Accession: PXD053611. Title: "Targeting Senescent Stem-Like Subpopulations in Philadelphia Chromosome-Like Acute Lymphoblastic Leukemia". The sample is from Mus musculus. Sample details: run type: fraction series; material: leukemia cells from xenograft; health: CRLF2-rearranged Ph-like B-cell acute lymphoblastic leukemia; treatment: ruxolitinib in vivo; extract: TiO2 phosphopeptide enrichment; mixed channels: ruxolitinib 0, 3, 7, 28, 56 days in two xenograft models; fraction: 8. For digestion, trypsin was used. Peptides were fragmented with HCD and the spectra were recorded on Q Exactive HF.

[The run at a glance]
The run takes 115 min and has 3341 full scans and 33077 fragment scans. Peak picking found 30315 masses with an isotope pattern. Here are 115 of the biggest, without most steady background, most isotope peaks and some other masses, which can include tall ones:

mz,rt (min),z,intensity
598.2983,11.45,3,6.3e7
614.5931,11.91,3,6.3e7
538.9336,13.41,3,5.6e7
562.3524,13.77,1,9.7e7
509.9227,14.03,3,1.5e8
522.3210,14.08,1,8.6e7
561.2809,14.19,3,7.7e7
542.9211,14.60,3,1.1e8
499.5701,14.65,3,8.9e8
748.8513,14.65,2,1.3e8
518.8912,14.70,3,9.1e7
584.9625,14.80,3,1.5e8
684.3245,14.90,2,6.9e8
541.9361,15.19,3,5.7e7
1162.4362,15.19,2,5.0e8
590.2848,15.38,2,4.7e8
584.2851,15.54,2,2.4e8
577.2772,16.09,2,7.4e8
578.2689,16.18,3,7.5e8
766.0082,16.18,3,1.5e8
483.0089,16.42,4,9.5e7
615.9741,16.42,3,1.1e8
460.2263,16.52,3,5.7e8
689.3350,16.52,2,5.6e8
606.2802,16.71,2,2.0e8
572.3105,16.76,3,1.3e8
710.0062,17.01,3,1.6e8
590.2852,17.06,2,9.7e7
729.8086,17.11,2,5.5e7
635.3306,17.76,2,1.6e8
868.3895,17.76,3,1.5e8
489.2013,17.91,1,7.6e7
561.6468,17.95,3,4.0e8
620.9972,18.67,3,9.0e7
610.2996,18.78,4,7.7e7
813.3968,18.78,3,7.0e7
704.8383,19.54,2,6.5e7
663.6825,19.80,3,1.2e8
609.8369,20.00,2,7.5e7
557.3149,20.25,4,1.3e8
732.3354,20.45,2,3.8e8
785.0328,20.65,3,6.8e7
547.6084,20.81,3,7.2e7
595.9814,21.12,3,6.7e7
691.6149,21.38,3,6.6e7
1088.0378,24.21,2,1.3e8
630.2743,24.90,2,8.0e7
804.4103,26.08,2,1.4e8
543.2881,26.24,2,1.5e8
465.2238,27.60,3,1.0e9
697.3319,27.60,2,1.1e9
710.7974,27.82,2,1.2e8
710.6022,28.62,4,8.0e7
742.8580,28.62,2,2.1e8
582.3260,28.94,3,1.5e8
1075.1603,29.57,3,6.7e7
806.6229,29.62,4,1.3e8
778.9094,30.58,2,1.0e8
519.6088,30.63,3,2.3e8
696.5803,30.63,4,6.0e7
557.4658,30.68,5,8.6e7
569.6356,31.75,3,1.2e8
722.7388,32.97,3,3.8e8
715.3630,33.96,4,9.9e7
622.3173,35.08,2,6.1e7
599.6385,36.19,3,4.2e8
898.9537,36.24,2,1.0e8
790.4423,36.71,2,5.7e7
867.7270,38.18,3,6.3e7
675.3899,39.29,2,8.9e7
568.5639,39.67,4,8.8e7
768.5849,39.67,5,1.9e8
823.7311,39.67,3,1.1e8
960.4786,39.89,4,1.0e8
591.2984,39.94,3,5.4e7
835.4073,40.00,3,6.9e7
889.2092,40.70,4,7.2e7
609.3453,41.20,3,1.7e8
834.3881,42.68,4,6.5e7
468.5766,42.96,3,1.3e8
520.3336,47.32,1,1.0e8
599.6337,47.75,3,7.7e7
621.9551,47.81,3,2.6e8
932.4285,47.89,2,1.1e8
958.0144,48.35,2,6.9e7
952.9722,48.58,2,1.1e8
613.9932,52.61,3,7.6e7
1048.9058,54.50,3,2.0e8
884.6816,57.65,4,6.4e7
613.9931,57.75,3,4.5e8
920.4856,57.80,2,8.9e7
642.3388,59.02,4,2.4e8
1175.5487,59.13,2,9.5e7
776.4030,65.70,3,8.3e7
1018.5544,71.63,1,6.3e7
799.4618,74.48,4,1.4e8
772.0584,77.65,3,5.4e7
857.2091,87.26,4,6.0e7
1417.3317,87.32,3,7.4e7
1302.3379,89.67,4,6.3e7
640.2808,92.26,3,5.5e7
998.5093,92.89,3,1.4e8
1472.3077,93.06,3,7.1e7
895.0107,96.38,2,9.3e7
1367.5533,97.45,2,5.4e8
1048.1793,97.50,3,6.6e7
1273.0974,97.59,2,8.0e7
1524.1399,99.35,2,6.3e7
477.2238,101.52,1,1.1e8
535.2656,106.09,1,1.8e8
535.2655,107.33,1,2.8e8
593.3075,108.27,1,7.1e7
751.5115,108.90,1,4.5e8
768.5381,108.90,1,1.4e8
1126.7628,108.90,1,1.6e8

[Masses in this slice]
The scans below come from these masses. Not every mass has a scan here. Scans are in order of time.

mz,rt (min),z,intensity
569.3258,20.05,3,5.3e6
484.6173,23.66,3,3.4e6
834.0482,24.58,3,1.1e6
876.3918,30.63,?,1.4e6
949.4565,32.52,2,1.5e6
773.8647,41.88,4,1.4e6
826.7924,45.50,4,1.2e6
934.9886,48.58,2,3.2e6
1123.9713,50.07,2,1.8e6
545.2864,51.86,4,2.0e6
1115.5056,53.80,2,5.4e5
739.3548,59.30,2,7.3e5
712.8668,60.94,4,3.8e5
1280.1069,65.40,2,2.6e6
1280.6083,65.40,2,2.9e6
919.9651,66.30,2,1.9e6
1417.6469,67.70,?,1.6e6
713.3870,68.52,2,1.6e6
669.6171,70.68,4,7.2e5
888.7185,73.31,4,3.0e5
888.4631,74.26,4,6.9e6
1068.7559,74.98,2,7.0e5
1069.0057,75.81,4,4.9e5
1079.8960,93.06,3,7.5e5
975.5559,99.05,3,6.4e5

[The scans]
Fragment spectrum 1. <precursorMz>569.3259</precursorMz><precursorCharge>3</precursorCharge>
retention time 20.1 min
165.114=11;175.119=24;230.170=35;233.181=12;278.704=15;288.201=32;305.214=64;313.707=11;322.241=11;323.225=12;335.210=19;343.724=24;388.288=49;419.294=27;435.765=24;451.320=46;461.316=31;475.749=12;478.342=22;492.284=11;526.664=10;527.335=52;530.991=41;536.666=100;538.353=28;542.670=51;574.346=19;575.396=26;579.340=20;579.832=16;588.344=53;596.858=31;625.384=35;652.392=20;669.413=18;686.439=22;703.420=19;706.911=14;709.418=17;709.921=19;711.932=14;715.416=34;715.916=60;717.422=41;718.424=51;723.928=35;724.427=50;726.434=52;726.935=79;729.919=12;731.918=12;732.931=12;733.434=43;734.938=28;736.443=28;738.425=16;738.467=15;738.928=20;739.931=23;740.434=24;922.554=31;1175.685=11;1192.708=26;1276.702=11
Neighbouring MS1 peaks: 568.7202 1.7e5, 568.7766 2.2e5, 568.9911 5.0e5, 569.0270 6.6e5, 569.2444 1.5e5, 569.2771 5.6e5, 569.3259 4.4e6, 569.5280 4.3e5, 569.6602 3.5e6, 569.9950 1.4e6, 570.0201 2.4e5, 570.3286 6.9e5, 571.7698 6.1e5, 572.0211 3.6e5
Peak assignments:
y1 +K(tmtpro): 451.32
y2 +S: 538.35
y3 +S: 625.38
y4 +L: 738.47
y6 +PS: 922.55
b1 +(tmtpro)-R: 461.32
y8-H3PO4++: 574.35
b3-H3PO4: 686.44
b3-H3PO4++: 343.72
b5-H3PO4++: 435.77
b5-H2O++: 475.75
b8-H3PO4++: 579.34
precursor-H3PO4+++: 536.67
whole tag: 305.21
Call: (tmtpro)-RRS(ph)PSLSSK(tmtpro)
Estimated confidence: 0.90

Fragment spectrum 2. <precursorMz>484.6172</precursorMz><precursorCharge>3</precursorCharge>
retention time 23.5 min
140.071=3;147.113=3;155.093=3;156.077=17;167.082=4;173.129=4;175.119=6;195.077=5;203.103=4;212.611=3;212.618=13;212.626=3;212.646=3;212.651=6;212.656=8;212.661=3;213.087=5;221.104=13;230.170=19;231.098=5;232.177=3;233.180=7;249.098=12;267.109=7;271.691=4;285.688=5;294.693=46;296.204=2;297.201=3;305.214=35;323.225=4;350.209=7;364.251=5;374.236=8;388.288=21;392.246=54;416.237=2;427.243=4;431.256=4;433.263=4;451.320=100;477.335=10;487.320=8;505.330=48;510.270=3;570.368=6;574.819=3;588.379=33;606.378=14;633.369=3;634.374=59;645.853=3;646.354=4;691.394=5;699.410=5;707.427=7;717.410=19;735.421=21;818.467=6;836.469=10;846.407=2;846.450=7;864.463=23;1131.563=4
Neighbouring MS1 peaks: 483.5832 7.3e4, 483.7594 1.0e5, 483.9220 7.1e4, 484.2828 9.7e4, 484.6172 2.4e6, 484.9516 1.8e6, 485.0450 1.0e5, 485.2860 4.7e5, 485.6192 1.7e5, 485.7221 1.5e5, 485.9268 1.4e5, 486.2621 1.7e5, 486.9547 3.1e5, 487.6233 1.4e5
Peak assignments:
y1 +K(tmtpro): 451.32
y2 +H: 588.38
y2++: 294.69
y4 +TE: 818.47
b1 +(tmtpro)-S: 392.25
b2 +L: 505.33
b3 +E: 634.37
b4 +T: 735.42
b5 +E: 864.46
y2-H2O: 570.37
y3-H2O: 699.41
y3-H2O++: 350.21
b2-H2O: 487.32
b5-H2O: 846.45
a1: 364.25
a2: 477.34
a3: 606.38
a4: 707.43
a5: 836.47
internal ET-CO: 203.10
internal ET-H2O: 213.09
internal ET: 231.10
internal EH-H2O: 249.10
internal EH: 267.11
whole tag: 305.21
Call: (tmtpro)-SLETEHK(tmtpro)
Estimated confidence: 0.99

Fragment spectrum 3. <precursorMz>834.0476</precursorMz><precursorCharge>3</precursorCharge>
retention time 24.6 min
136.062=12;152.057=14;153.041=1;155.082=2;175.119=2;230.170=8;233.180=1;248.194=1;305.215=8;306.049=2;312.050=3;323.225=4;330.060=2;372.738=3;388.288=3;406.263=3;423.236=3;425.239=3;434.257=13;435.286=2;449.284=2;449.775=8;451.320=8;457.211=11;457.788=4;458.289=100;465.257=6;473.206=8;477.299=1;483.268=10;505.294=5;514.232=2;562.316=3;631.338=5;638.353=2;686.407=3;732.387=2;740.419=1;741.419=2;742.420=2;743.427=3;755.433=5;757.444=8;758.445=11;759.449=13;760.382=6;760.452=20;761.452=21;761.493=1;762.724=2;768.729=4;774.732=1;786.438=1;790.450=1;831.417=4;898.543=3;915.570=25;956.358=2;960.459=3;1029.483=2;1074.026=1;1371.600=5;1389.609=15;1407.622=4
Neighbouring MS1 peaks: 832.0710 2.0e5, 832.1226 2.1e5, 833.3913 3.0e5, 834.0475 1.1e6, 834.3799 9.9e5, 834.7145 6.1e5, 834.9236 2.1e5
Peak assignments:
y1 +K(tmtpro): 451.32
y4 +PGR: 761.49
y6 +PG: 915.57
y6++: 458.29
y10++: 638.35
b1 +(tmtpro)-E: 434.26
b2 +A: 505.29
b3 +G: 562.32
y4-NH3++: 372.74
y6-NH3: 898.54
y6-NH3++: 449.78
b4-H3PO4: 631.34
b5-H3PO4: 760.38
b6-H3PO4: 831.42
b7-H3PO4: 960.46
a1: 406.26
a2: 477.30
internal PG: 155.08
internal PGPGR: 465.26
whole tag: 305.22
Call: (tmtpro)-EAGS(ph)EAES(ph)SSADPGPGRK(tmtpro)
Estimated confidence: 0.80
Next best: (tmtpro)-EAGS(ph)EAESSS(ph)ADPGPGRK(tmtpro), probability 0.10; (tmtpro)-EAGS(ph)EAESS(ph)SADPGPGRK(tmtpro), probability 0.05
Localization is not certain.

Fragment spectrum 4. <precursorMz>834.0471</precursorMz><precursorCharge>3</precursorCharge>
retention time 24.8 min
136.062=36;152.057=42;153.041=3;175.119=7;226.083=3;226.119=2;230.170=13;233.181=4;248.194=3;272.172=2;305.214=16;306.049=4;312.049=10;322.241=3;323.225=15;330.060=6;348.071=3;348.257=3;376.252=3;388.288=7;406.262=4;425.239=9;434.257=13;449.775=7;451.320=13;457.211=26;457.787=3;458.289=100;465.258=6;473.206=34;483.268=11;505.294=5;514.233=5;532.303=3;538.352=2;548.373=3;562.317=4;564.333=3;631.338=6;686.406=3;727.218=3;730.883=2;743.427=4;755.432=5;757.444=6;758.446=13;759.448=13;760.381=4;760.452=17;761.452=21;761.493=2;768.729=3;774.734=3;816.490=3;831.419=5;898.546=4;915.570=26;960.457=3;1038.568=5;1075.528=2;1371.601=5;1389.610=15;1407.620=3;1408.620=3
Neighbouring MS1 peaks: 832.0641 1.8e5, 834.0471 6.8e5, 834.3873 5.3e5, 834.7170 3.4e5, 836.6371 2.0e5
Peak assignments:
y1 +K(tmtpro): 451.32
y4 +PGR: 761.49
y6 +PG: 915.57
y6++: 458.29
b1 +(tmtpro)-E: 434.26
b2 +A: 505.29
b3 +G: 562.32
y6-NH3: 898.55
y6-NH3++: 449.78
b4-H3PO4: 631.34
b5-H3PO4: 760.38
b6-H3PO4: 831.42
b7-H3PO4: 960.46
a1: 406.26
internal PGPGR: 465.26
whole tag: 305.21
Call: (tmtpro)-EAGS(ph)EAES(ph)SSADPGPGRK(tmtpro)
Estimated confidence: 0.45
Next best: (tmtpro)-EAGS(ph)EAESSS(ph)ADPGPGRK(tmtpro), probability 0.30; (tmtpro)-EAGS(ph)EAESS(ph)SADPGPGRK(tmtpro), probability 0.25
Localization is not certain.

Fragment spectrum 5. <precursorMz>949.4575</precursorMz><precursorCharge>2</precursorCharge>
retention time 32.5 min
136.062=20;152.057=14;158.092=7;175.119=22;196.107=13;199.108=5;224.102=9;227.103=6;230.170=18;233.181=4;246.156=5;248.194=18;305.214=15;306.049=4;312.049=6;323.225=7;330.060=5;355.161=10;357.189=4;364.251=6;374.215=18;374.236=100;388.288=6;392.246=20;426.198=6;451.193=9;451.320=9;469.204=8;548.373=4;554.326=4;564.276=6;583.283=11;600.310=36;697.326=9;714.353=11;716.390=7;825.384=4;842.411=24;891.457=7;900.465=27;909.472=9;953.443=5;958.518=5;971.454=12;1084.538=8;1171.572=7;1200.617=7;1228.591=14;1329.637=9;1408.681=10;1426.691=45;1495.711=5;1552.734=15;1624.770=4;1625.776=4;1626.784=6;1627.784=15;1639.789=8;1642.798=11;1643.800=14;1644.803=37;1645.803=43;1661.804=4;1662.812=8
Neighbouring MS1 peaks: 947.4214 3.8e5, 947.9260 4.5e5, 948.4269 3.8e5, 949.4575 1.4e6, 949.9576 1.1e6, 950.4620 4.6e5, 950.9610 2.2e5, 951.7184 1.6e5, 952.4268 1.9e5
Peak assignments:
y1 +R: 175.12
y2 +A: 246.16
y3 +Q: 374.22
y5 +PE: 600.31
y6 +N: 714.35
y7 +Q: 842.41
y8 +E: 971.45
y9 +L: 1084.54
y10 +S: 1171.57
y11 +G: 1228.59
y12 +T: 1329.64
y13 +P: 1426.69
y1-NH3: 158.09
y3-NH3: 357.19
y5-NH3: 583.28
y6-NH3: 697.33
y7-NH3: 825.38
y8-H2O: 953.44
y13-H2O: 1408.68
b5-H3PO4: 716.39
b7-H3PO4: 958.52
b9-H3PO4: 1200.62
precursor-H3PO4++: 900.47
internal PEQ: 355.16
internal PEQA: 426.20
internal EQNP: 469.20
whole tag: 305.21
Call: (tmtpro)-S(ph)PTGSLEQNPEQAR
Estimated confidence: 0.99

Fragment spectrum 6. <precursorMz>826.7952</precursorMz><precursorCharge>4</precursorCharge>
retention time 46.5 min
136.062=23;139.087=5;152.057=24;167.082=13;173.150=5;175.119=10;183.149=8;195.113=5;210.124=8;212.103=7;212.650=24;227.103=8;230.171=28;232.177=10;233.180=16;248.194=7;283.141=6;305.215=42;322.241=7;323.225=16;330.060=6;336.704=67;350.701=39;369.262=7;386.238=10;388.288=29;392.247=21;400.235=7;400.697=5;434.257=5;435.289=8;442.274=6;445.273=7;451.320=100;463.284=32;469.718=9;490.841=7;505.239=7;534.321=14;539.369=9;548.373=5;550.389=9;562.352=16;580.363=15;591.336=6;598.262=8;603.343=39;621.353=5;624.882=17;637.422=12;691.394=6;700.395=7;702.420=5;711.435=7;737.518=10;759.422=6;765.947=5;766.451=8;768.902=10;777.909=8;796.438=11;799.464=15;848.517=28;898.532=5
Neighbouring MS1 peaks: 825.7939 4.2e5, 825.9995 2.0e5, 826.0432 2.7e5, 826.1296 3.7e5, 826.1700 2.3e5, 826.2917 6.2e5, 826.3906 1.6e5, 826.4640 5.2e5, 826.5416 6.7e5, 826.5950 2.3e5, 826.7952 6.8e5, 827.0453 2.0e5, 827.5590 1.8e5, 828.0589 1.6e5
Peak assignments: no ion series assigned
Call: unassigned

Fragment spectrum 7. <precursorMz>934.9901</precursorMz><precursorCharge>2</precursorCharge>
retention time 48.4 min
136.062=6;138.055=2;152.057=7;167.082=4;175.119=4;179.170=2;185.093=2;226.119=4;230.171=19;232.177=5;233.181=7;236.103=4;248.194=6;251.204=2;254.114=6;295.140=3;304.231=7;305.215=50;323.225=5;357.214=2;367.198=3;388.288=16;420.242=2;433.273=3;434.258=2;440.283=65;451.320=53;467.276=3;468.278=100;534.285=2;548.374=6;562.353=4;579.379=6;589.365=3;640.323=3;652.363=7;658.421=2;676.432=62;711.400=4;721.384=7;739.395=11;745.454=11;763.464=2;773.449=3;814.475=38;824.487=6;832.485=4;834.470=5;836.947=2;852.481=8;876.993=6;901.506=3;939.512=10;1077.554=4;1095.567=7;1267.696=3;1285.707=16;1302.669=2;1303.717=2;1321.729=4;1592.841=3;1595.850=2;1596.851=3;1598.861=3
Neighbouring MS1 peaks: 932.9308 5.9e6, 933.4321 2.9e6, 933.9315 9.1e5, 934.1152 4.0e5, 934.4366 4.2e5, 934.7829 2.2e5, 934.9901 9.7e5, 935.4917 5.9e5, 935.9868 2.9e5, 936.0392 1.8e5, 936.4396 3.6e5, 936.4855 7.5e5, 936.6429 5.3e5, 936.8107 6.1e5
Peak assignments:
y1 +K(tmtpro): 451.32
y2 +Q: 579.38
y3 +P: 676.43
y4 +S: 763.46
b1 +(tmtpro)-Y: 468.28
b3 +PS: 652.36
b4 +S: 739.40
b5 +I: 852.48
b6 +S: 939.51
y2-NH3: 562.35
y3-H2O: 658.42
y4-H2O: 745.45
y5-H3PO4: 832.49
y10-H3PO4: 1303.72
b4-H2O: 721.38
b5-H2O: 834.47
b8-H3PO4: 1095.57
a1: 440.28
a4: 711.40
a5: 824.49
internal PS-H2O: 167.08
internal PS: 185.09
internal PQ: 226.12
whole tag: 305.22
Call: (tmtpro)-YPSSISS(ph)SPQK(tmtpro)
Estimated confidence: 0.70
Next best: (tmtpro)-YPSSISSS(ph)PQK(tmtpro), probability 0.25
Localization is not certain.

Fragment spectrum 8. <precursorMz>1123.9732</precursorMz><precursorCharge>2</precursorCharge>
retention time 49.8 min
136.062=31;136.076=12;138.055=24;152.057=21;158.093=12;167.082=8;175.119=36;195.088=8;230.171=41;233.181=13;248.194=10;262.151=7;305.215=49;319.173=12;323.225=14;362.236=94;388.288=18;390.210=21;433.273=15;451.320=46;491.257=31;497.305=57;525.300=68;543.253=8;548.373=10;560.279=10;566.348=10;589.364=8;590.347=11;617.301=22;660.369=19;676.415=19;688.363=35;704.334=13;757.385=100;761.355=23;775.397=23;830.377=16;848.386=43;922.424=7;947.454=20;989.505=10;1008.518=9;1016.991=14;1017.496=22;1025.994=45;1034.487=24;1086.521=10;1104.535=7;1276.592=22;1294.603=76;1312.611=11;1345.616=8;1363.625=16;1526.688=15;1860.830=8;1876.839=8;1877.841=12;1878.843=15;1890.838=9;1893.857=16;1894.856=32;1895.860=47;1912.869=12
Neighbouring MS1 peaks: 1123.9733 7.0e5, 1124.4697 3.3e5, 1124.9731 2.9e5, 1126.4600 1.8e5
Peak assignments:
y1 +R: 175.12
y2 +S: 262.15
y3 +G: 319.17
y4 +A: 390.21
y5 +T: 491.26
b1 +(tmtpro)-G: 362.24
b2 +Y: 525.30
b3 +Y: 688.36
y1-NH3: 158.09
y6-H3PO4: 560.28
y7-H3PO4: 617.30
y8-H3PO4: 704.33
y9-H3PO4: 761.36
y10-H3PO4: 848.39
y11-H3PO4: 947.45
y12-H3PO4: 1034.49
y14-H3PO4: 1294.60
b4-H3PO4: 757.39
b6-H3PO4: 1017.50
b7-H3PO4: 1104.54
a2: 497.31
a3: 660.37
Y immonium: 136.08
whole tag: 305.22
Call: (tmtpro)-GYYS(ph)PYSVSGSGS(ph)TAGSR
Estimated confidence: 0.95

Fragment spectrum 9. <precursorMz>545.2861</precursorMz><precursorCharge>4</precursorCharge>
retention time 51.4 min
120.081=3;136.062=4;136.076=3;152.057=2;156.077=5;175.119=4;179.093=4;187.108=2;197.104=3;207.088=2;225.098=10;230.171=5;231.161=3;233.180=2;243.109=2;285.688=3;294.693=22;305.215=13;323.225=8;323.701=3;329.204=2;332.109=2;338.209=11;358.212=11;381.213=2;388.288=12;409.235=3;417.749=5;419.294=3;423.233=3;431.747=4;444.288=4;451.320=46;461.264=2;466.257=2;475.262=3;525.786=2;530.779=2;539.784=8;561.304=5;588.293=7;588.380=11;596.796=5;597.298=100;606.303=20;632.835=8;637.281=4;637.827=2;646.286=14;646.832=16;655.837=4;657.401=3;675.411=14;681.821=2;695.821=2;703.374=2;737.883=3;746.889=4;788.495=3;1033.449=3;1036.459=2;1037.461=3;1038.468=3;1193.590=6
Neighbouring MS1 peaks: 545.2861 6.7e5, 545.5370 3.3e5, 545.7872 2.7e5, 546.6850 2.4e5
Peak assignments:
y1 +K(tmtpro): 451.32
y2 +H: 588.38
y2++: 294.69
y3 +S: 675.41
y3++: 338.21
y4 +I: 788.50
y5++ +V: 444.29
b1++ +(tmtpro)-R: 231.16
b3++ +QG: 323.70
b8++: 646.29
b9++ +V: 695.82
y3-H2O: 657.40
y3-H2O++: 329.20
b4-H3PO4++: 358.21
b5-H3PO4++: 431.75
b6-H3PO4++: 475.26
b7-H3PO4++: 539.78
b8-H3PO4: 1193.59
b8-H3PO4++: 597.30
b8-H2O++: 637.28
b9-H3PO4++: 646.83
b10-H3PO4++: 703.37
b11-H3PO4++: 746.89
internal SH-CO: 197.10
internal SH-H2O: 207.09
internal SH: 225.10
internal SED: 332.11
F immonium: 120.08
whole tag: 305.22
Call: (tmtpro)-RQGS(ph)FSEDVISHK(tmtpro)
Estimated confidence: 0.98

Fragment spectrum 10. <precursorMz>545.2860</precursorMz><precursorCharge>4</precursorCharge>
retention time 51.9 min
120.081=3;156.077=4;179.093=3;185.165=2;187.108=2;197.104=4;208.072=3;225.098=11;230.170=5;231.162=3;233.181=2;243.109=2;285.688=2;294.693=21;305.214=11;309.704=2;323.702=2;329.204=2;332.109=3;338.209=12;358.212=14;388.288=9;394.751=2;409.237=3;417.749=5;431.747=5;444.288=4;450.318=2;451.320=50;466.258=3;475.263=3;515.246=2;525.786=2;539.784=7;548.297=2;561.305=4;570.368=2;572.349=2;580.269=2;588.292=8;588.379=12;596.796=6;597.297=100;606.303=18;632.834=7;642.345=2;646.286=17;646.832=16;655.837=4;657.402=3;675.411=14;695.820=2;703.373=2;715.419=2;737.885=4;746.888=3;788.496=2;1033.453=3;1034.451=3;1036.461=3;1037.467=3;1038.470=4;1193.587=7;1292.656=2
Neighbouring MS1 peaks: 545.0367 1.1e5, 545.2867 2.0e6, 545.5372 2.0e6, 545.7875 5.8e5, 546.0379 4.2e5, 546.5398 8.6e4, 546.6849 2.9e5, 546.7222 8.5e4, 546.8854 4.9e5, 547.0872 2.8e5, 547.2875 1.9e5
The same precursor as scan 9 and at about the same time. The peaks in common include scan 9's b9++, y1, y2, y2++, y3, y3++, y4 and y5++.
Peak assignments:
y1 +K(tmtpro): 451.32
y2 +H: 588.38
y2++: 294.69
y3 +S: 675.41
y3++: 338.21
y4 +I: 788.50
y4++: 394.75
y5++ +V: 444.29
b1++ +(tmtpro)-R: 231.16
b3++ +QG: 323.70
b8++: 646.29
b9++ +V: 695.82
y2-H2O: 570.37
y3-H2O: 657.40
y3-H2O++: 329.20
b2-NH3: 572.35
b4-H3PO4: 715.42
b4-H3PO4++: 358.21
b5-H3PO4++: 431.75
b6-H3PO4++: 475.26
b6-H2O++: 515.25
b7-H3PO4++: 539.78
b8-H3PO4: 1193.59
b8-H3PO4++: 597.30
b9-H3PO4: 1292.66
b9-H3PO4++: 646.83
b10-H3PO4++: 703.37
b11-H3PO4++: 746.89
internal SH-CO: 197.10
internal SH: 225.10
internal SED: 332.11
F immonium: 120.08
whole tag: 305.21
Call: (tmtpro)-RQGS(ph)FSEDVISHK(tmtpro)
Estimated confidence: 0.99

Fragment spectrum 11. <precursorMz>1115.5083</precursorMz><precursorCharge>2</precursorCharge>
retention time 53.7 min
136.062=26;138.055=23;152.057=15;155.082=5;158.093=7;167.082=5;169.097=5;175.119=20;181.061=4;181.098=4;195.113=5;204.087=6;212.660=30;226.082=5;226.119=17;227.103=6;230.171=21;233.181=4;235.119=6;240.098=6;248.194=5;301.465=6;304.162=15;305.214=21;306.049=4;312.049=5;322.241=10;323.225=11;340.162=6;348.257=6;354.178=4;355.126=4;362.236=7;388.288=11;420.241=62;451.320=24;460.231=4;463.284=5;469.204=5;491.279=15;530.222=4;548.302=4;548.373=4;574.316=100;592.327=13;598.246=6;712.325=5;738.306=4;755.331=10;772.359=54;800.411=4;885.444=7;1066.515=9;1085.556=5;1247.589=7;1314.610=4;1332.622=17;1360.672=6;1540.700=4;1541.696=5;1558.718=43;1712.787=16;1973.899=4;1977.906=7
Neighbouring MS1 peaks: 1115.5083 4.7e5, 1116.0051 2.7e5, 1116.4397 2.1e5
Peak assignments:
y1 +R: 175.12
y2 +E: 304.16
y6: 772.36
y7 +L: 885.44
y9 +SL: 1085.56
y11 +SC(cam): 1332.62
y13 +PE: 1558.72
b1 +(tmtpro)-D: 420.24
b2 +A: 491.28
y1-NH3: 158.09
y4-NH3: 530.22
y6-NH3: 755.33
y11-H2O: 1314.61
y13-H2O: 1540.70
y13-NH3: 1541.70
y15-H3PO4: 1712.79
b3-H3PO4: 574.32
b5-H3PO4: 800.41
b9-H3PO4: 1247.59
b10-H3PO4: 1360.67
a2: 463.28
precursor-H3PO4++: 1066.52
internal PQ: 226.12
internal PE: 227.10
internal PQN: 340.16
internal PQNE: 469.20
internal PQNEE: 598.25
whole tag: 305.21
Call: (tmtpro)-DAT(ph)PESC(cam)SLLPQNEER
Estimated confidence: 0.99

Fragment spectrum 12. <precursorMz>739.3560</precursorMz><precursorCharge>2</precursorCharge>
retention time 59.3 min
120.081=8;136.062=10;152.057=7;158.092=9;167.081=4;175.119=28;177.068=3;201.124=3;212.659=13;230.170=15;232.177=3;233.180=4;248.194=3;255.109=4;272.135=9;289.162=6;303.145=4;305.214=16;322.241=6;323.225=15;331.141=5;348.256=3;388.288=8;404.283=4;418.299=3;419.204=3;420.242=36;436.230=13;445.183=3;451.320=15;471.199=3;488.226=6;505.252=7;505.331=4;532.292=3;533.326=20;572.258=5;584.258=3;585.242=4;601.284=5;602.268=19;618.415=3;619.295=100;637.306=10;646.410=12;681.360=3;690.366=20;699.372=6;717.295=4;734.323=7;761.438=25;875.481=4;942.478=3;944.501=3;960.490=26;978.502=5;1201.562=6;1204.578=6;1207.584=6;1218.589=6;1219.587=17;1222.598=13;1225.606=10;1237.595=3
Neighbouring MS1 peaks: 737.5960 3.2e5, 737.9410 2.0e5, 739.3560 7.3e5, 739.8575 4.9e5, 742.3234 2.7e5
Peak assignments:
y1 +R: 175.12
y2 +N: 289.16
y3 +F: 436.23
b1 +(tmtpro)-D: 420.24
b2 +L: 533.33
b3 +I: 646.41
b4 +D: 761.44
b5 +N: 875.48
y1-NH3: 158.09
y2-NH3: 272.14
y3-NH3: 419.20
y4-H3PO4: 505.25
y5-H3PO4: 619.30
y6-H3PO4: 734.32
y8-H3PO4: 960.49
b6-H3PO4: 944.50
a2: 505.33
a3: 618.42
precursor-H3PO4++: 690.37
F immonium: 120.08
whole tag: 305.21
Call: (tmtpro)-DLIDNS(ph)FNR
Estimated confidence: 0.99

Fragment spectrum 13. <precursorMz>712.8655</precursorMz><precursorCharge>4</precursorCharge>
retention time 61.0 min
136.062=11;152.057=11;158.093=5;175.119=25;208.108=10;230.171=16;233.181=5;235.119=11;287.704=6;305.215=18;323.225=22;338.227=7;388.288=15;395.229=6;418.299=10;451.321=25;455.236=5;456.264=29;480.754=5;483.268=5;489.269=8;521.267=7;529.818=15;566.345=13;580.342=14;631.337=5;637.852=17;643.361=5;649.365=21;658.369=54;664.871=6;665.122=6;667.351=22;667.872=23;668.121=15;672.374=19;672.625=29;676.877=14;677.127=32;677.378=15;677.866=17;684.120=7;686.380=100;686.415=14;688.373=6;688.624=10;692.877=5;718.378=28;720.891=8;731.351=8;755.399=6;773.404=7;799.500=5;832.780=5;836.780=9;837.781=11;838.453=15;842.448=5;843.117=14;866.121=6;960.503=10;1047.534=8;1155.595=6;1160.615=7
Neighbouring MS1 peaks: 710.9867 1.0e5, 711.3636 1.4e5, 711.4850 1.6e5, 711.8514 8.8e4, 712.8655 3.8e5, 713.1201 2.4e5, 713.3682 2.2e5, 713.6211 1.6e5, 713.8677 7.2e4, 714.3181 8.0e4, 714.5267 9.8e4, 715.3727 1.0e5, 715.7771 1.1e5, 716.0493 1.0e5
Peak assignments:
y1 +R: 175.12
y6: 731.35
y9++ +PGR: 521.27
y13++: 718.38
b1 +(tmtpro)-L: 418.30
b2++ +R: 287.70
b7++: 529.82
b8++ +T: 580.34
y1-NH3: 158.09
y4-CH4SO: 483.27
y6-CH4SO: 667.35
y9-CH4SO++: 489.27
y13-CH4SO++: 686.38
b3-NH3: 686.42
b4-NH3: 799.50
b10-H3PO4++: 658.37
precursor-H3PO4++++: 688.37
internal PPLS: 395.23
whole tag: 305.22
precursor-H3PO4++++ iso1: 688.62
Call: (tmtpro)-LRELAGNTSS(ph)PPLSPGRPSPM(ox)QR
Estimated confidence: 0.85
Next best: (tmtpro)-LRELAGNTS(ph)SPPLSPGRPSPM(ox)QR, probability 0.05
Localization is not certain.

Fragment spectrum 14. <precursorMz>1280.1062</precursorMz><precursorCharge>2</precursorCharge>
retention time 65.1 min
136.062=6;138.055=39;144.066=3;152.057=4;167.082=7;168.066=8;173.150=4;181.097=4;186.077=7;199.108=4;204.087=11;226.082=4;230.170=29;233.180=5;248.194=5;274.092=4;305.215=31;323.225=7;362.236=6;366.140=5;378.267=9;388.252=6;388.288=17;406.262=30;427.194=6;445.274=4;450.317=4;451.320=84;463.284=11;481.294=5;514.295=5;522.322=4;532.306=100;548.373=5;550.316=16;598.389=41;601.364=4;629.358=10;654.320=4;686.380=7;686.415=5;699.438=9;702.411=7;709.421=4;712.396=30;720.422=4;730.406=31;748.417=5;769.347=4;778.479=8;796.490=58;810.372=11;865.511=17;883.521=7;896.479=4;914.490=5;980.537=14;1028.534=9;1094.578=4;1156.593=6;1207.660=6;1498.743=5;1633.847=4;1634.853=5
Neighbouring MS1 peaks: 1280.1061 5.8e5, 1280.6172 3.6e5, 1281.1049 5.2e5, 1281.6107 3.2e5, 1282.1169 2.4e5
Peak assignments:
y1 +K(tmtpro): 451.32
y2 +F: 598.39
y3 +T: 699.44
y4 +P: 796.49
b1 +(tmtpro)-T: 406.26
b2 +G: 463.28
b3 +S: 550.32
y4-H2O: 778.48
y5-H3PO4: 865.51
y6-H3PO4: 980.54
y7-H3PO4: 1094.58
y8-H3PO4: 1207.66
y12-H3PO4: 1633.85
b2-H2O: 445.27
b3-H2O: 532.31
b4-H2O: 629.36
b5-H3PO4: 730.41
b5-H2O: 810.37
b7-H3PO4: 914.49
b8-H3PO4: 1028.53
b9-H3PO4: 1156.59
b12-H3PO4: 1498.74
a1: 378.27
a3: 522.32
internal PT-H2O: 181.10
internal PT: 199.11
internal PSNQ: 427.19
internal PSNQLN: 654.32
whole tag: 305.22
y12-H3PO4 iso1: 1634.85
Call: (tmtpro)-TGSPT(ph)PSNQLNDS(ph)PTFK(tmtpro)
Estimated confidence: 0.45
Next best: (tmtpro)-TGS(ph)PTPSNQLNDS(ph)PTFK(tmtpro), probability 0.35; (tmtpro)-TGSPTPS(ph)NQLNDS(ph)PTFK(tmtpro), probability 0.15
Localization is not certain.

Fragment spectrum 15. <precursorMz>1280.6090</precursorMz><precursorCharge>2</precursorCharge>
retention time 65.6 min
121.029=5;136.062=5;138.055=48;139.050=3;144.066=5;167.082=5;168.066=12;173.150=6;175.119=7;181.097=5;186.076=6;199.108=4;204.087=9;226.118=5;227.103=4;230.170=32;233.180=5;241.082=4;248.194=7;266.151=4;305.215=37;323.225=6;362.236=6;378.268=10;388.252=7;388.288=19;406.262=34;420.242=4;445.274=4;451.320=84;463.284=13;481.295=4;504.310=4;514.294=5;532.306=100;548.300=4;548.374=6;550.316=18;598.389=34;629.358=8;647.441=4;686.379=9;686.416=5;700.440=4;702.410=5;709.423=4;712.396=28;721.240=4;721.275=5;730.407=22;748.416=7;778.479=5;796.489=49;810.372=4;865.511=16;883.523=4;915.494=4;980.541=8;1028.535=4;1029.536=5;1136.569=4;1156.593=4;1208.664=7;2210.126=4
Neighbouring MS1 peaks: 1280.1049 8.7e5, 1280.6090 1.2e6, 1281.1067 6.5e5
Peak assignments:
y1 +K(tmtpro): 451.32
y2 +F: 598.39
y4 +PT: 796.49
b1 +(tmtpro)-T: 406.26
b2 +G: 463.28
b3 +S: 550.32
b5 +PT: 748.42
y4-H2O: 778.48
y5-H3PO4: 865.51
y6-H3PO4: 980.54
b2-H2O: 445.27
b3-H2O: 532.31
b4-H2O: 629.36
b5-H2O: 730.41
b8-H3PO4: 1028.54
b9-H3PO4: 1156.59
a1: 378.27
internal PT-H2O: 181.10
internal PT: 199.11
whole tag: 305.22
b8-H3PO4 iso1: 1029.54
Call: (tmtpro)-TGSPTPS(ph)NQLNDS(ph)PTFK(tmtpro) at M+1
Estimated confidence: 0.50
Next best: (tmtpro)-TGSPT(ph)PSNQLNDS(ph)PTFK(tmtpro) at M+1, probability 0.30; (tmtpro)-TGS(ph)PTPSNQLNDS(ph)PTFK(tmtpro) at M+1, probability 0.15
Localization is not certain.

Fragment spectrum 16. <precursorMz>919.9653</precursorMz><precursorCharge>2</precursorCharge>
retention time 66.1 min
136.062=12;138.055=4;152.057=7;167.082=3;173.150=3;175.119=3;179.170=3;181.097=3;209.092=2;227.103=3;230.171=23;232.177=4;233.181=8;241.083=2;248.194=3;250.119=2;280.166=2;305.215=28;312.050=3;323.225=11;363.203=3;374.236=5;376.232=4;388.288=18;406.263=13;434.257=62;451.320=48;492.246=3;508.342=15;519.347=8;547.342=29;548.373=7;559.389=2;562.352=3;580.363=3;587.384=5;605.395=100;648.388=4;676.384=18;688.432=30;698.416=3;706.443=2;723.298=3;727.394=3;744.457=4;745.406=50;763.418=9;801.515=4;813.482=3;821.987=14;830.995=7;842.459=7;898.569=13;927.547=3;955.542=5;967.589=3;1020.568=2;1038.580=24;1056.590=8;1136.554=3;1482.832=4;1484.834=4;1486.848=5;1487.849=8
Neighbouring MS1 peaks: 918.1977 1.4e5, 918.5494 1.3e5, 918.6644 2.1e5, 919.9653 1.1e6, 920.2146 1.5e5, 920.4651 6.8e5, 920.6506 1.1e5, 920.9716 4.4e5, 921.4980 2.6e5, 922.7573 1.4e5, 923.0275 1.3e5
Peak assignments:
y1 +K(tmtpro): 451.32
y2 +G: 508.34
y3 +P: 605.40
b1 +(tmtpro)-E: 434.26
b2 +L: 547.34
b3 +E: 676.38
y3-H2O: 587.38
y4-H3PO4: 688.43
y5-H3PO4: 801.52
y6-H3PO4: 898.57
b4-H3PO4: 745.41
b5-H3PO4: 842.46
b6-H3PO4: 955.54
b7-H3PO4: 1136.55
a1: 406.26
a2: 519.35
a3: 648.39
whole tag: 305.22
Call: (tmtpro)-ELES(ph)PLT(ph)PGK(tmtpro)
Estimated confidence: 0.99

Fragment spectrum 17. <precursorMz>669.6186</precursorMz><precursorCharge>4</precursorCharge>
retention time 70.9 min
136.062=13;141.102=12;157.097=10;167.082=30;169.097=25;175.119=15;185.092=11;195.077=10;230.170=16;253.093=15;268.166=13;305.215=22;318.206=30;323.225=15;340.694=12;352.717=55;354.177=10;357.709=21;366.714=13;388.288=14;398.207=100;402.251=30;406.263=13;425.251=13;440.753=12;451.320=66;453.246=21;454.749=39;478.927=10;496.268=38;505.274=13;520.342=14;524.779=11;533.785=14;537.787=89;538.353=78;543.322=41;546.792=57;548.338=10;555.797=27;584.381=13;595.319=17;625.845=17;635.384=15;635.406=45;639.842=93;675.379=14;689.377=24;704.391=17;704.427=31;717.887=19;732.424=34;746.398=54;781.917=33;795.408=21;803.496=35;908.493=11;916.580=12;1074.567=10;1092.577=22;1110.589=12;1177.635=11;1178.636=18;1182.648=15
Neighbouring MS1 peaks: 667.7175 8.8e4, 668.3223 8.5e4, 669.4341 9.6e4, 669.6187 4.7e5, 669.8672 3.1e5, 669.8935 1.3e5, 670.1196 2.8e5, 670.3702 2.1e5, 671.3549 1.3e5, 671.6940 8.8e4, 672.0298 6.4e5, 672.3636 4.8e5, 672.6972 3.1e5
Peak assignments:
y1 +K(tmtpro): 451.32
y2 +S: 538.35
y3 +P: 635.41
y3++: 318.21
b1 +(tmtpro)-T: 406.26
b2 +H: 543.32
b3++ +H: 340.69
b4 +D: 795.41
b4++: 398.21
b5 +L: 908.49
b5++: 454.75
b6++ +T: 505.27
b7 +T: 1110.59
b7++: 555.80
b9++ +PA: 639.84
b10++ +V: 689.38
b11++ +G: 717.89
b11+++: 478.93
b12++ +G: 746.40
b13++ +A: 781.92
y2-H2O: 520.34
y4-H3PO4: 704.43
y4-H3PO4++: 352.72
y5-H3PO4: 803.50
y5-H3PO4++: 402.25
y6-H3PO4: 916.58
b6-H2O++: 496.27
b7-H2O: 1092.58
b7-H2O++: 546.79
b8-H2O++: 595.32
internal PA-CO: 141.10
internal VG: 157.10
internal PS-H2O: 167.08
internal PA: 169.10
internal PS: 185.09
internal HD: 253.09
internal PAV: 268.17
internal PAVGGA: 453.25
whole tag: 305.22
Call: (tmtpro)-THHDLTTPAVGGAVLVS(ph)PSK(tmtpro)
Estimated confidence: 0.99

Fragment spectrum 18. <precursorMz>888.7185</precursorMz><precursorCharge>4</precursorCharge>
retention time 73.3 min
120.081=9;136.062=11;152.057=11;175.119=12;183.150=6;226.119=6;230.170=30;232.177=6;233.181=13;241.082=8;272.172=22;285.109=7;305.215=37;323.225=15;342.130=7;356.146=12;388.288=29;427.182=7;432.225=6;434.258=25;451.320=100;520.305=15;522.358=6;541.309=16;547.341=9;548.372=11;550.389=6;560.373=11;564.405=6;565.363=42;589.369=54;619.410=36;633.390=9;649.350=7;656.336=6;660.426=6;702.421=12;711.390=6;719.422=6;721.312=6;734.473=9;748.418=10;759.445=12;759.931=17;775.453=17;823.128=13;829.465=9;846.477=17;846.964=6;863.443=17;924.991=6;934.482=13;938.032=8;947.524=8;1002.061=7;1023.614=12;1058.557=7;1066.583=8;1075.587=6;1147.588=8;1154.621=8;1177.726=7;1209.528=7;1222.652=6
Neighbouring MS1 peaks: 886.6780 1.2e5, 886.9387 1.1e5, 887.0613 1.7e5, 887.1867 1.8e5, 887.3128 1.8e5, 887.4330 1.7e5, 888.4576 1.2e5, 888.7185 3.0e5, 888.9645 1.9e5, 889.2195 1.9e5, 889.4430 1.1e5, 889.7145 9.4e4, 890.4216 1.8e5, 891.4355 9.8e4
Peak assignments:
y1 +K(tmtpro): 451.32
y2 +N: 565.36
y3 +H: 702.42
y4 +G: 759.45
y5 +S: 846.48
y6 +T: 947.52
y7 +Q: 1075.59
y8 +F: 1222.65
y7-NH3: 1058.56
b5-H3PO4: 1177.73
b5-H3PO4++: 589.37
b8-H3PO4++: 759.93
b12-H3PO4++: 938.03
b13-H3PO4++: 1002.06
b14-H3PO4++: 1066.58
internal PED: 342.13
F immonium: 120.08
whole tag: 305.22
Call: (tmtpro)-K(tmtpro)RSQS(ph)PEDLSGVQEVFQTSGHNK(tmtpro) at M+1
Estimated confidence: 0.95

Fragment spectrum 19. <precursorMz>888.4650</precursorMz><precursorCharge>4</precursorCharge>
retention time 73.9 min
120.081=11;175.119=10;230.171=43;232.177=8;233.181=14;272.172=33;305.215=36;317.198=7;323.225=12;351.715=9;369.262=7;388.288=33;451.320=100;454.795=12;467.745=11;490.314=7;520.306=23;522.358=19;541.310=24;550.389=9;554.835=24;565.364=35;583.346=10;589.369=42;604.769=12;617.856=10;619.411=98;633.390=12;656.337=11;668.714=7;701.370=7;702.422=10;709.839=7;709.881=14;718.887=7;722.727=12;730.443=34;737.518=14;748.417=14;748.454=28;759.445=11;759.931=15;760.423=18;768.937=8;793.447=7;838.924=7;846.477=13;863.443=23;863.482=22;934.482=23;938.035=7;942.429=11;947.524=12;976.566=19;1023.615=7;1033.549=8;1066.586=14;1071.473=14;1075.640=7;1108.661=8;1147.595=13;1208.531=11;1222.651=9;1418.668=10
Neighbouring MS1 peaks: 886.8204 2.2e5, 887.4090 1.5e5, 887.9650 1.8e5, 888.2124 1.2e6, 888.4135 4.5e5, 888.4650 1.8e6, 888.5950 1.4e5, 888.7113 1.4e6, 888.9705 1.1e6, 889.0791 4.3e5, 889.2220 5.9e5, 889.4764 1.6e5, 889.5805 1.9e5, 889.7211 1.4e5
Peak assignments:
y1 +K(tmtpro): 451.32
y2 +N: 565.36
y3 +H: 702.42
y3++: 351.72
y4 +G: 759.45
y5 +S: 846.48
y6 +T: 947.52
y8 +FQ: 1222.65
b1 +(tmtpro)-K(tmtpro): 737.52
b1++: 369.26
b5-H3PO4++: 589.37
b8-H3PO4++: 759.93
b12-H3PO4++: 938.04
b14-H3PO4++: 1066.59
F immonium: 120.08
whole tag: 305.22
Call: (tmtpro)-K(tmtpro)RSQS(ph)PEDLSGVQEVFQTSGHNK(tmtpro)
Estimated confidence: 0.90
Next best: (tmtpro)-K(tmtpro)RS(ph)QSPEDLSGVQEVFQTSGHNK(tmtpro), probability 0.05
Localization is not certain.

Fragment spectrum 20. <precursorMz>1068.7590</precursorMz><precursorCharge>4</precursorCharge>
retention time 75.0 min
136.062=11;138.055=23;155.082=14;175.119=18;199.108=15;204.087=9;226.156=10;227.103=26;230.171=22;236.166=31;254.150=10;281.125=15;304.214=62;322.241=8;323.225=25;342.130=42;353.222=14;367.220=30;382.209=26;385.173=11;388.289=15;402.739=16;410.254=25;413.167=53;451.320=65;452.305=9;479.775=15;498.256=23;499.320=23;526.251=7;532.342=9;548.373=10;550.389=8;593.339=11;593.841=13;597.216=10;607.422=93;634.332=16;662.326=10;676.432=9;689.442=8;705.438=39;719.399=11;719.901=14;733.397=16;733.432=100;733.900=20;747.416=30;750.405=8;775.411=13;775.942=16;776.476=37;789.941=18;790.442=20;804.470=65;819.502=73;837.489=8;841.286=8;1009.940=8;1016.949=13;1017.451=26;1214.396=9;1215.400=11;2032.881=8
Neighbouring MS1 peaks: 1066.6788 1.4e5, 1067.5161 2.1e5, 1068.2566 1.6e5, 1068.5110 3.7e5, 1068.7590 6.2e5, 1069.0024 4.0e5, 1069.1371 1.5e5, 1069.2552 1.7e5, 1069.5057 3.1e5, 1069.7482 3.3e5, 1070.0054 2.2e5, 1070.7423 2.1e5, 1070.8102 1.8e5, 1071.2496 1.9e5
Peak assignments:
y1 +R: 175.12
y2 +K(tmtpro): 607.42
y2++: 304.21
y4 +PD: 819.50
y4++: 410.25
y15-H2O: 2032.88
y15-H2O++: 1016.95
y15-NH3++: 1017.45
internal PGV: 254.15
internal PED: 342.13
internal PGVQ: 382.21
internal PEDA: 413.17
internal PEDAI: 526.25
Call: (tmtpro)-M(ox)LPHAPGVQMQAIPEDAIPEESGDEDEEDPDK(tmtpro)R at M+2
Estimated confidence: 0.15
Next best: (tmtpro)-M(ox)LPHAPGVQMQ(deam)AIPEDAIPEESGDEDEEDPDK(tmtpro)R at M+1, probability 0.15; (tmtpro)-M(ox)LPHAPGVQ(deam)MQAIPEDAIPEESGDEDEEDPDK(tmtpro)R at M+1, probability 0.10; something unlisted, probability 0.60
The 1 Da shift has two readings: isotope or deamidation.

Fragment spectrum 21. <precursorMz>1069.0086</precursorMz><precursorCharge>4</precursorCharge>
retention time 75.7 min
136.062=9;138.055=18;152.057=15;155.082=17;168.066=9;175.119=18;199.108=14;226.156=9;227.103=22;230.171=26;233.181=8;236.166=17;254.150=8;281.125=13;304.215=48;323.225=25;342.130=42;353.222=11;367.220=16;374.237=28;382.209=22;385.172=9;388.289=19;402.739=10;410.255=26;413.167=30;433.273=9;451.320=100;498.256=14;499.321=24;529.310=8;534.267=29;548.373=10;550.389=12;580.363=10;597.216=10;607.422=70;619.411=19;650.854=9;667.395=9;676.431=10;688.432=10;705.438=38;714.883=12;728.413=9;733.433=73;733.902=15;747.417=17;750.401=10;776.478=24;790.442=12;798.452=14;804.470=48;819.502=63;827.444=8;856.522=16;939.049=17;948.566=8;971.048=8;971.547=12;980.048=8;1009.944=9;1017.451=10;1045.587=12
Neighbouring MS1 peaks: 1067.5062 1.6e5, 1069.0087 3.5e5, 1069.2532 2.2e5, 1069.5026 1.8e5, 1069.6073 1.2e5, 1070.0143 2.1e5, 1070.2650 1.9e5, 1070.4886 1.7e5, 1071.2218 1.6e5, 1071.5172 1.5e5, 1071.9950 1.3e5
Peak assignments:
y1 +R: 175.12
y2 +K(tmtpro): 607.42
y2++: 304.22
y4 +PD: 819.50
y4++: 410.26
y15-NH3++: 1017.45
Call: (tmtpro)-M(ox)LPHAPGVQMQAIPEDAIPEESGDEDEEDPDK(tmtpro)R at M+3
Estimated confidence: 0.10
Next best: (tmtpro)-M(ox)LPHAPGVQMQ(deam)AIPEDAIPEESGDEDEEDPDK(tmtpro)R at M+2, probability 0.10; (tmtpro)-M(ox)LPHAPGVQ(deam)MQAIPEDAIPEESGDEDEEDPDK(tmtpro)R at M+2, probability 0.05; something unlisted, probability 0.75
The 1 Da shift has two readings: isotope or deamidation.

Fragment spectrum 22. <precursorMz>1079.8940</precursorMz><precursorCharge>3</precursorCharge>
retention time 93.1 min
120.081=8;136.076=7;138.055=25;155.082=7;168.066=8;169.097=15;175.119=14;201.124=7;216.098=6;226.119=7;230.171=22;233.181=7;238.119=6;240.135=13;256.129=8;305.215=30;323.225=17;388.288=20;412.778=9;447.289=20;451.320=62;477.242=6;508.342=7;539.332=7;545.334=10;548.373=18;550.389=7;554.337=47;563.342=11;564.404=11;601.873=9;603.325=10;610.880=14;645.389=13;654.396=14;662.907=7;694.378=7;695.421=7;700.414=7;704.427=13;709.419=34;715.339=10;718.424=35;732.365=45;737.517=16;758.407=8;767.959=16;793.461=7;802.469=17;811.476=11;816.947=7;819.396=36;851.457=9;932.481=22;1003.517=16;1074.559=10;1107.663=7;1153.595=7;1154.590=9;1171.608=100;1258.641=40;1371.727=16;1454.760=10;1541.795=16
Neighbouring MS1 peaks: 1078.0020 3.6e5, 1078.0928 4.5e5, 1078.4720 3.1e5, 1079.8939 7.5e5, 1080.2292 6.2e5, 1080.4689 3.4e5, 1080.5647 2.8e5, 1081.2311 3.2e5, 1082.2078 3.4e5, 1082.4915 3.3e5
Peak assignments:
y1 +R: 175.12
y4 +SSQ: 477.24
y7 +PAS: 732.37
y8 +S: 819.40
y9 +L: 932.48
y10 +A: 1003.52
y11 +A: 1074.56
y12 +P: 1171.61
y13 +S: 1258.64
y14 +L: 1371.73
b1 +(tmtpro)-K(tmtpro): 737.52
b2++ +S: 412.78
b5++ +S(ph)VD: 603.33
b9++: 816.95
b16++: 1153.60
y7-NH3: 715.34
y12-NH3: 1154.59
y15-CH4SO: 1454.76
y16-CH4SO: 1541.80
b3-H3PO4++: 447.29
b5-H3PO4: 1107.66
b5-H3PO4++: 554.34
b6-H3PO4++: 610.88
b7-H3PO4++: 654.40
b7-H2O++: 694.38
b8-H3PO4++: 718.42
b8-H2O++: 758.41
b9-H3PO4++: 767.96
b10-H3PO4++: 811.48
b10-H2O++: 851.46
internal PA: 169.10
internal LS: 201.12
internal SQ: 216.10
internal SPA-H2O: 238.12
internal PAA: 240.14
internal SPA: 256.13
whole tag: 305.22
Call: (tmtpro)-K(tmtpro)SS(ph)VDLSQVSM(ox)LSPAALSPASSSQR
Estimated confidence: 0.90
Next best: (tmtpro)-K(tmtpro)S(ph)SVDLSQVSM(ox)LSPAALSPASSSQR, probability 0.10
Localization is not certain.

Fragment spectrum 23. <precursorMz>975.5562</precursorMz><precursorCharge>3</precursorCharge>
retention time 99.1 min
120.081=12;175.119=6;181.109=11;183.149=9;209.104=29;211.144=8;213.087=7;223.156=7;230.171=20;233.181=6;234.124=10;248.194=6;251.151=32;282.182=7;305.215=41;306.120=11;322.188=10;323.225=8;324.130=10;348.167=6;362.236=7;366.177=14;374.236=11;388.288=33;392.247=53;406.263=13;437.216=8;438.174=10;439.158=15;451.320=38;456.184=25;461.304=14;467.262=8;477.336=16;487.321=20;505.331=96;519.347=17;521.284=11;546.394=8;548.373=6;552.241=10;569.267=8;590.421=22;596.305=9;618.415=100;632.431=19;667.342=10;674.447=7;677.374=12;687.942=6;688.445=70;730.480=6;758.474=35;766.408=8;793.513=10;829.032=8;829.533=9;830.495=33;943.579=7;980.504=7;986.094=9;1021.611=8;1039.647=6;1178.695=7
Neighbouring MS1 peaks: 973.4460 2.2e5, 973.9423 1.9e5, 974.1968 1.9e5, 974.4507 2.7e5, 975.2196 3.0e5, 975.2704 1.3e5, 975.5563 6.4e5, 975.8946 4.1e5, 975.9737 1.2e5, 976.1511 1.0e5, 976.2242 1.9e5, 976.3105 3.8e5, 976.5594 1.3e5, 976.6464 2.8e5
Peak assignments:
b1 +(tmtpro)-S: 392.25
b2 +L: 505.33
b3 +I: 618.42
b5 +PD: 830.50
b6 +I: 943.58
b7++ +K(tmtpro): 688.45
b9++ +PL: 793.51
b10++ +A: 829.03
b13++ +GQE: 986.09
b14++ +A: 1021.61
y4-H2O: 439.16
y5-H2O: 552.24
b2-H2O: 487.32
a2: 477.34
a3: 590.42
internal HA-CO: 181.11
internal IP-CO: 183.15
internal HA: 209.10
internal IP: 211.14
internal PD: 213.09
internal LH-CO: 223.16
internal LH: 251.15
internal PLA: 282.18
internal LHA: 322.19
internal HAD: 324.13
internal DLH: 366.18
internal DLHA: 437.22
internal PLAGQ: 467.26
internal IK(tmtpro): 546.39
internal PLAGQE: 596.31
internal PDIK(tmtpro): 758.47
whole tag: 305.22
b10++ iso1: 829.53
Call: (tmtpro)-SLIPDIK(tmtpro)PLAGQEAVVDLHADD
Estimated confidence: 0.75
Next best: something unlisted, probability 0.25

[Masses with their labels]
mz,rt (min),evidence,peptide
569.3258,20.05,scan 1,(tmtpro)-RRS(ph)PSLSSK(tmtpro)
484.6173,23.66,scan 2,(tmtpro)-SLETEHK(tmtpro)
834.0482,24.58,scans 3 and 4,(tmtpro)-EAGS(ph)EAES(ph)SSADPGPGRK(tmtpro) (site uncertain)
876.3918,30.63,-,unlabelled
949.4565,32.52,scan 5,(tmtpro)-S(ph)PTGSLEQNPEQAR
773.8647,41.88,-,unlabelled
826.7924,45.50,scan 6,unlabelled
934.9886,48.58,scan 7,(tmtpro)-YPSSISS(ph)SPQK(tmtpro) (site uncertain)
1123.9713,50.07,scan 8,(tmtpro)-GYYS(ph)PYSVSGSGS(ph)TAGSR
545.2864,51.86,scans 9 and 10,(tmtpro)-RQGS(ph)FSEDVISHK(tmtpro)
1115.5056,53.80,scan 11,(tmtpro)-DAT(ph)PESC(cam)SLLPQNEER
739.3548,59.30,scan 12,(tmtpro)-DLIDNS(ph)FNR
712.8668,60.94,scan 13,(tmtpro)-LRELAGNTSS(ph)PPLSPGRPSPM(ox)QR (site uncertain)
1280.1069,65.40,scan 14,(tmtpro)-TGSPT(ph)PSNQLNDS(ph)PTFK(tmtpro) (site uncertain)
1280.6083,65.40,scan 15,(tmtpro)-TGSPTPS(ph)NQLNDS(ph)PTFK(tmtpro) at M+1 (site uncertain)
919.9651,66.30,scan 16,(tmtpro)-ELES(ph)PLT(ph)PGK(tmtpro)
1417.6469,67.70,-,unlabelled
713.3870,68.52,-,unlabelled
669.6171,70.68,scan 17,(tmtpro)-THHDLTTPAVGGAVLVS(ph)PSK(tmtpro)
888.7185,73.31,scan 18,(tmtpro)-K(tmtpro)RSQS(ph)PEDLSGVQEVFQTSGHNK(tmtpro) at M+1
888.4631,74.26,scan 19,(tmtpro)-K(tmtpro)RSQS(ph)PEDLSGVQEVFQTSGHNK(tmtpro) (site uncertain)
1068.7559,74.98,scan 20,(tmtpro)-M(ox)LPHAPGVQMQAIPEDAIPEESGDEDEEDPDK(tmtpro)R at M+2 (only a guess)
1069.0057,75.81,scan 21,(tmtpro)-M(ox)LPHAPGVQMQAIPEDAIPEESGDEDEEDPDK(tmtpro)R at M+3 (only a guess)
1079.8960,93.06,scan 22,(tmtpro)-K(tmtpro)SS(ph)VDLSQVSM(ox)LSPAALSPASSSQR (site uncertain)
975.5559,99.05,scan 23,(tmtpro)-SLIPDIK(tmtpro)PLAGQEAVVDLHADD (uncertain)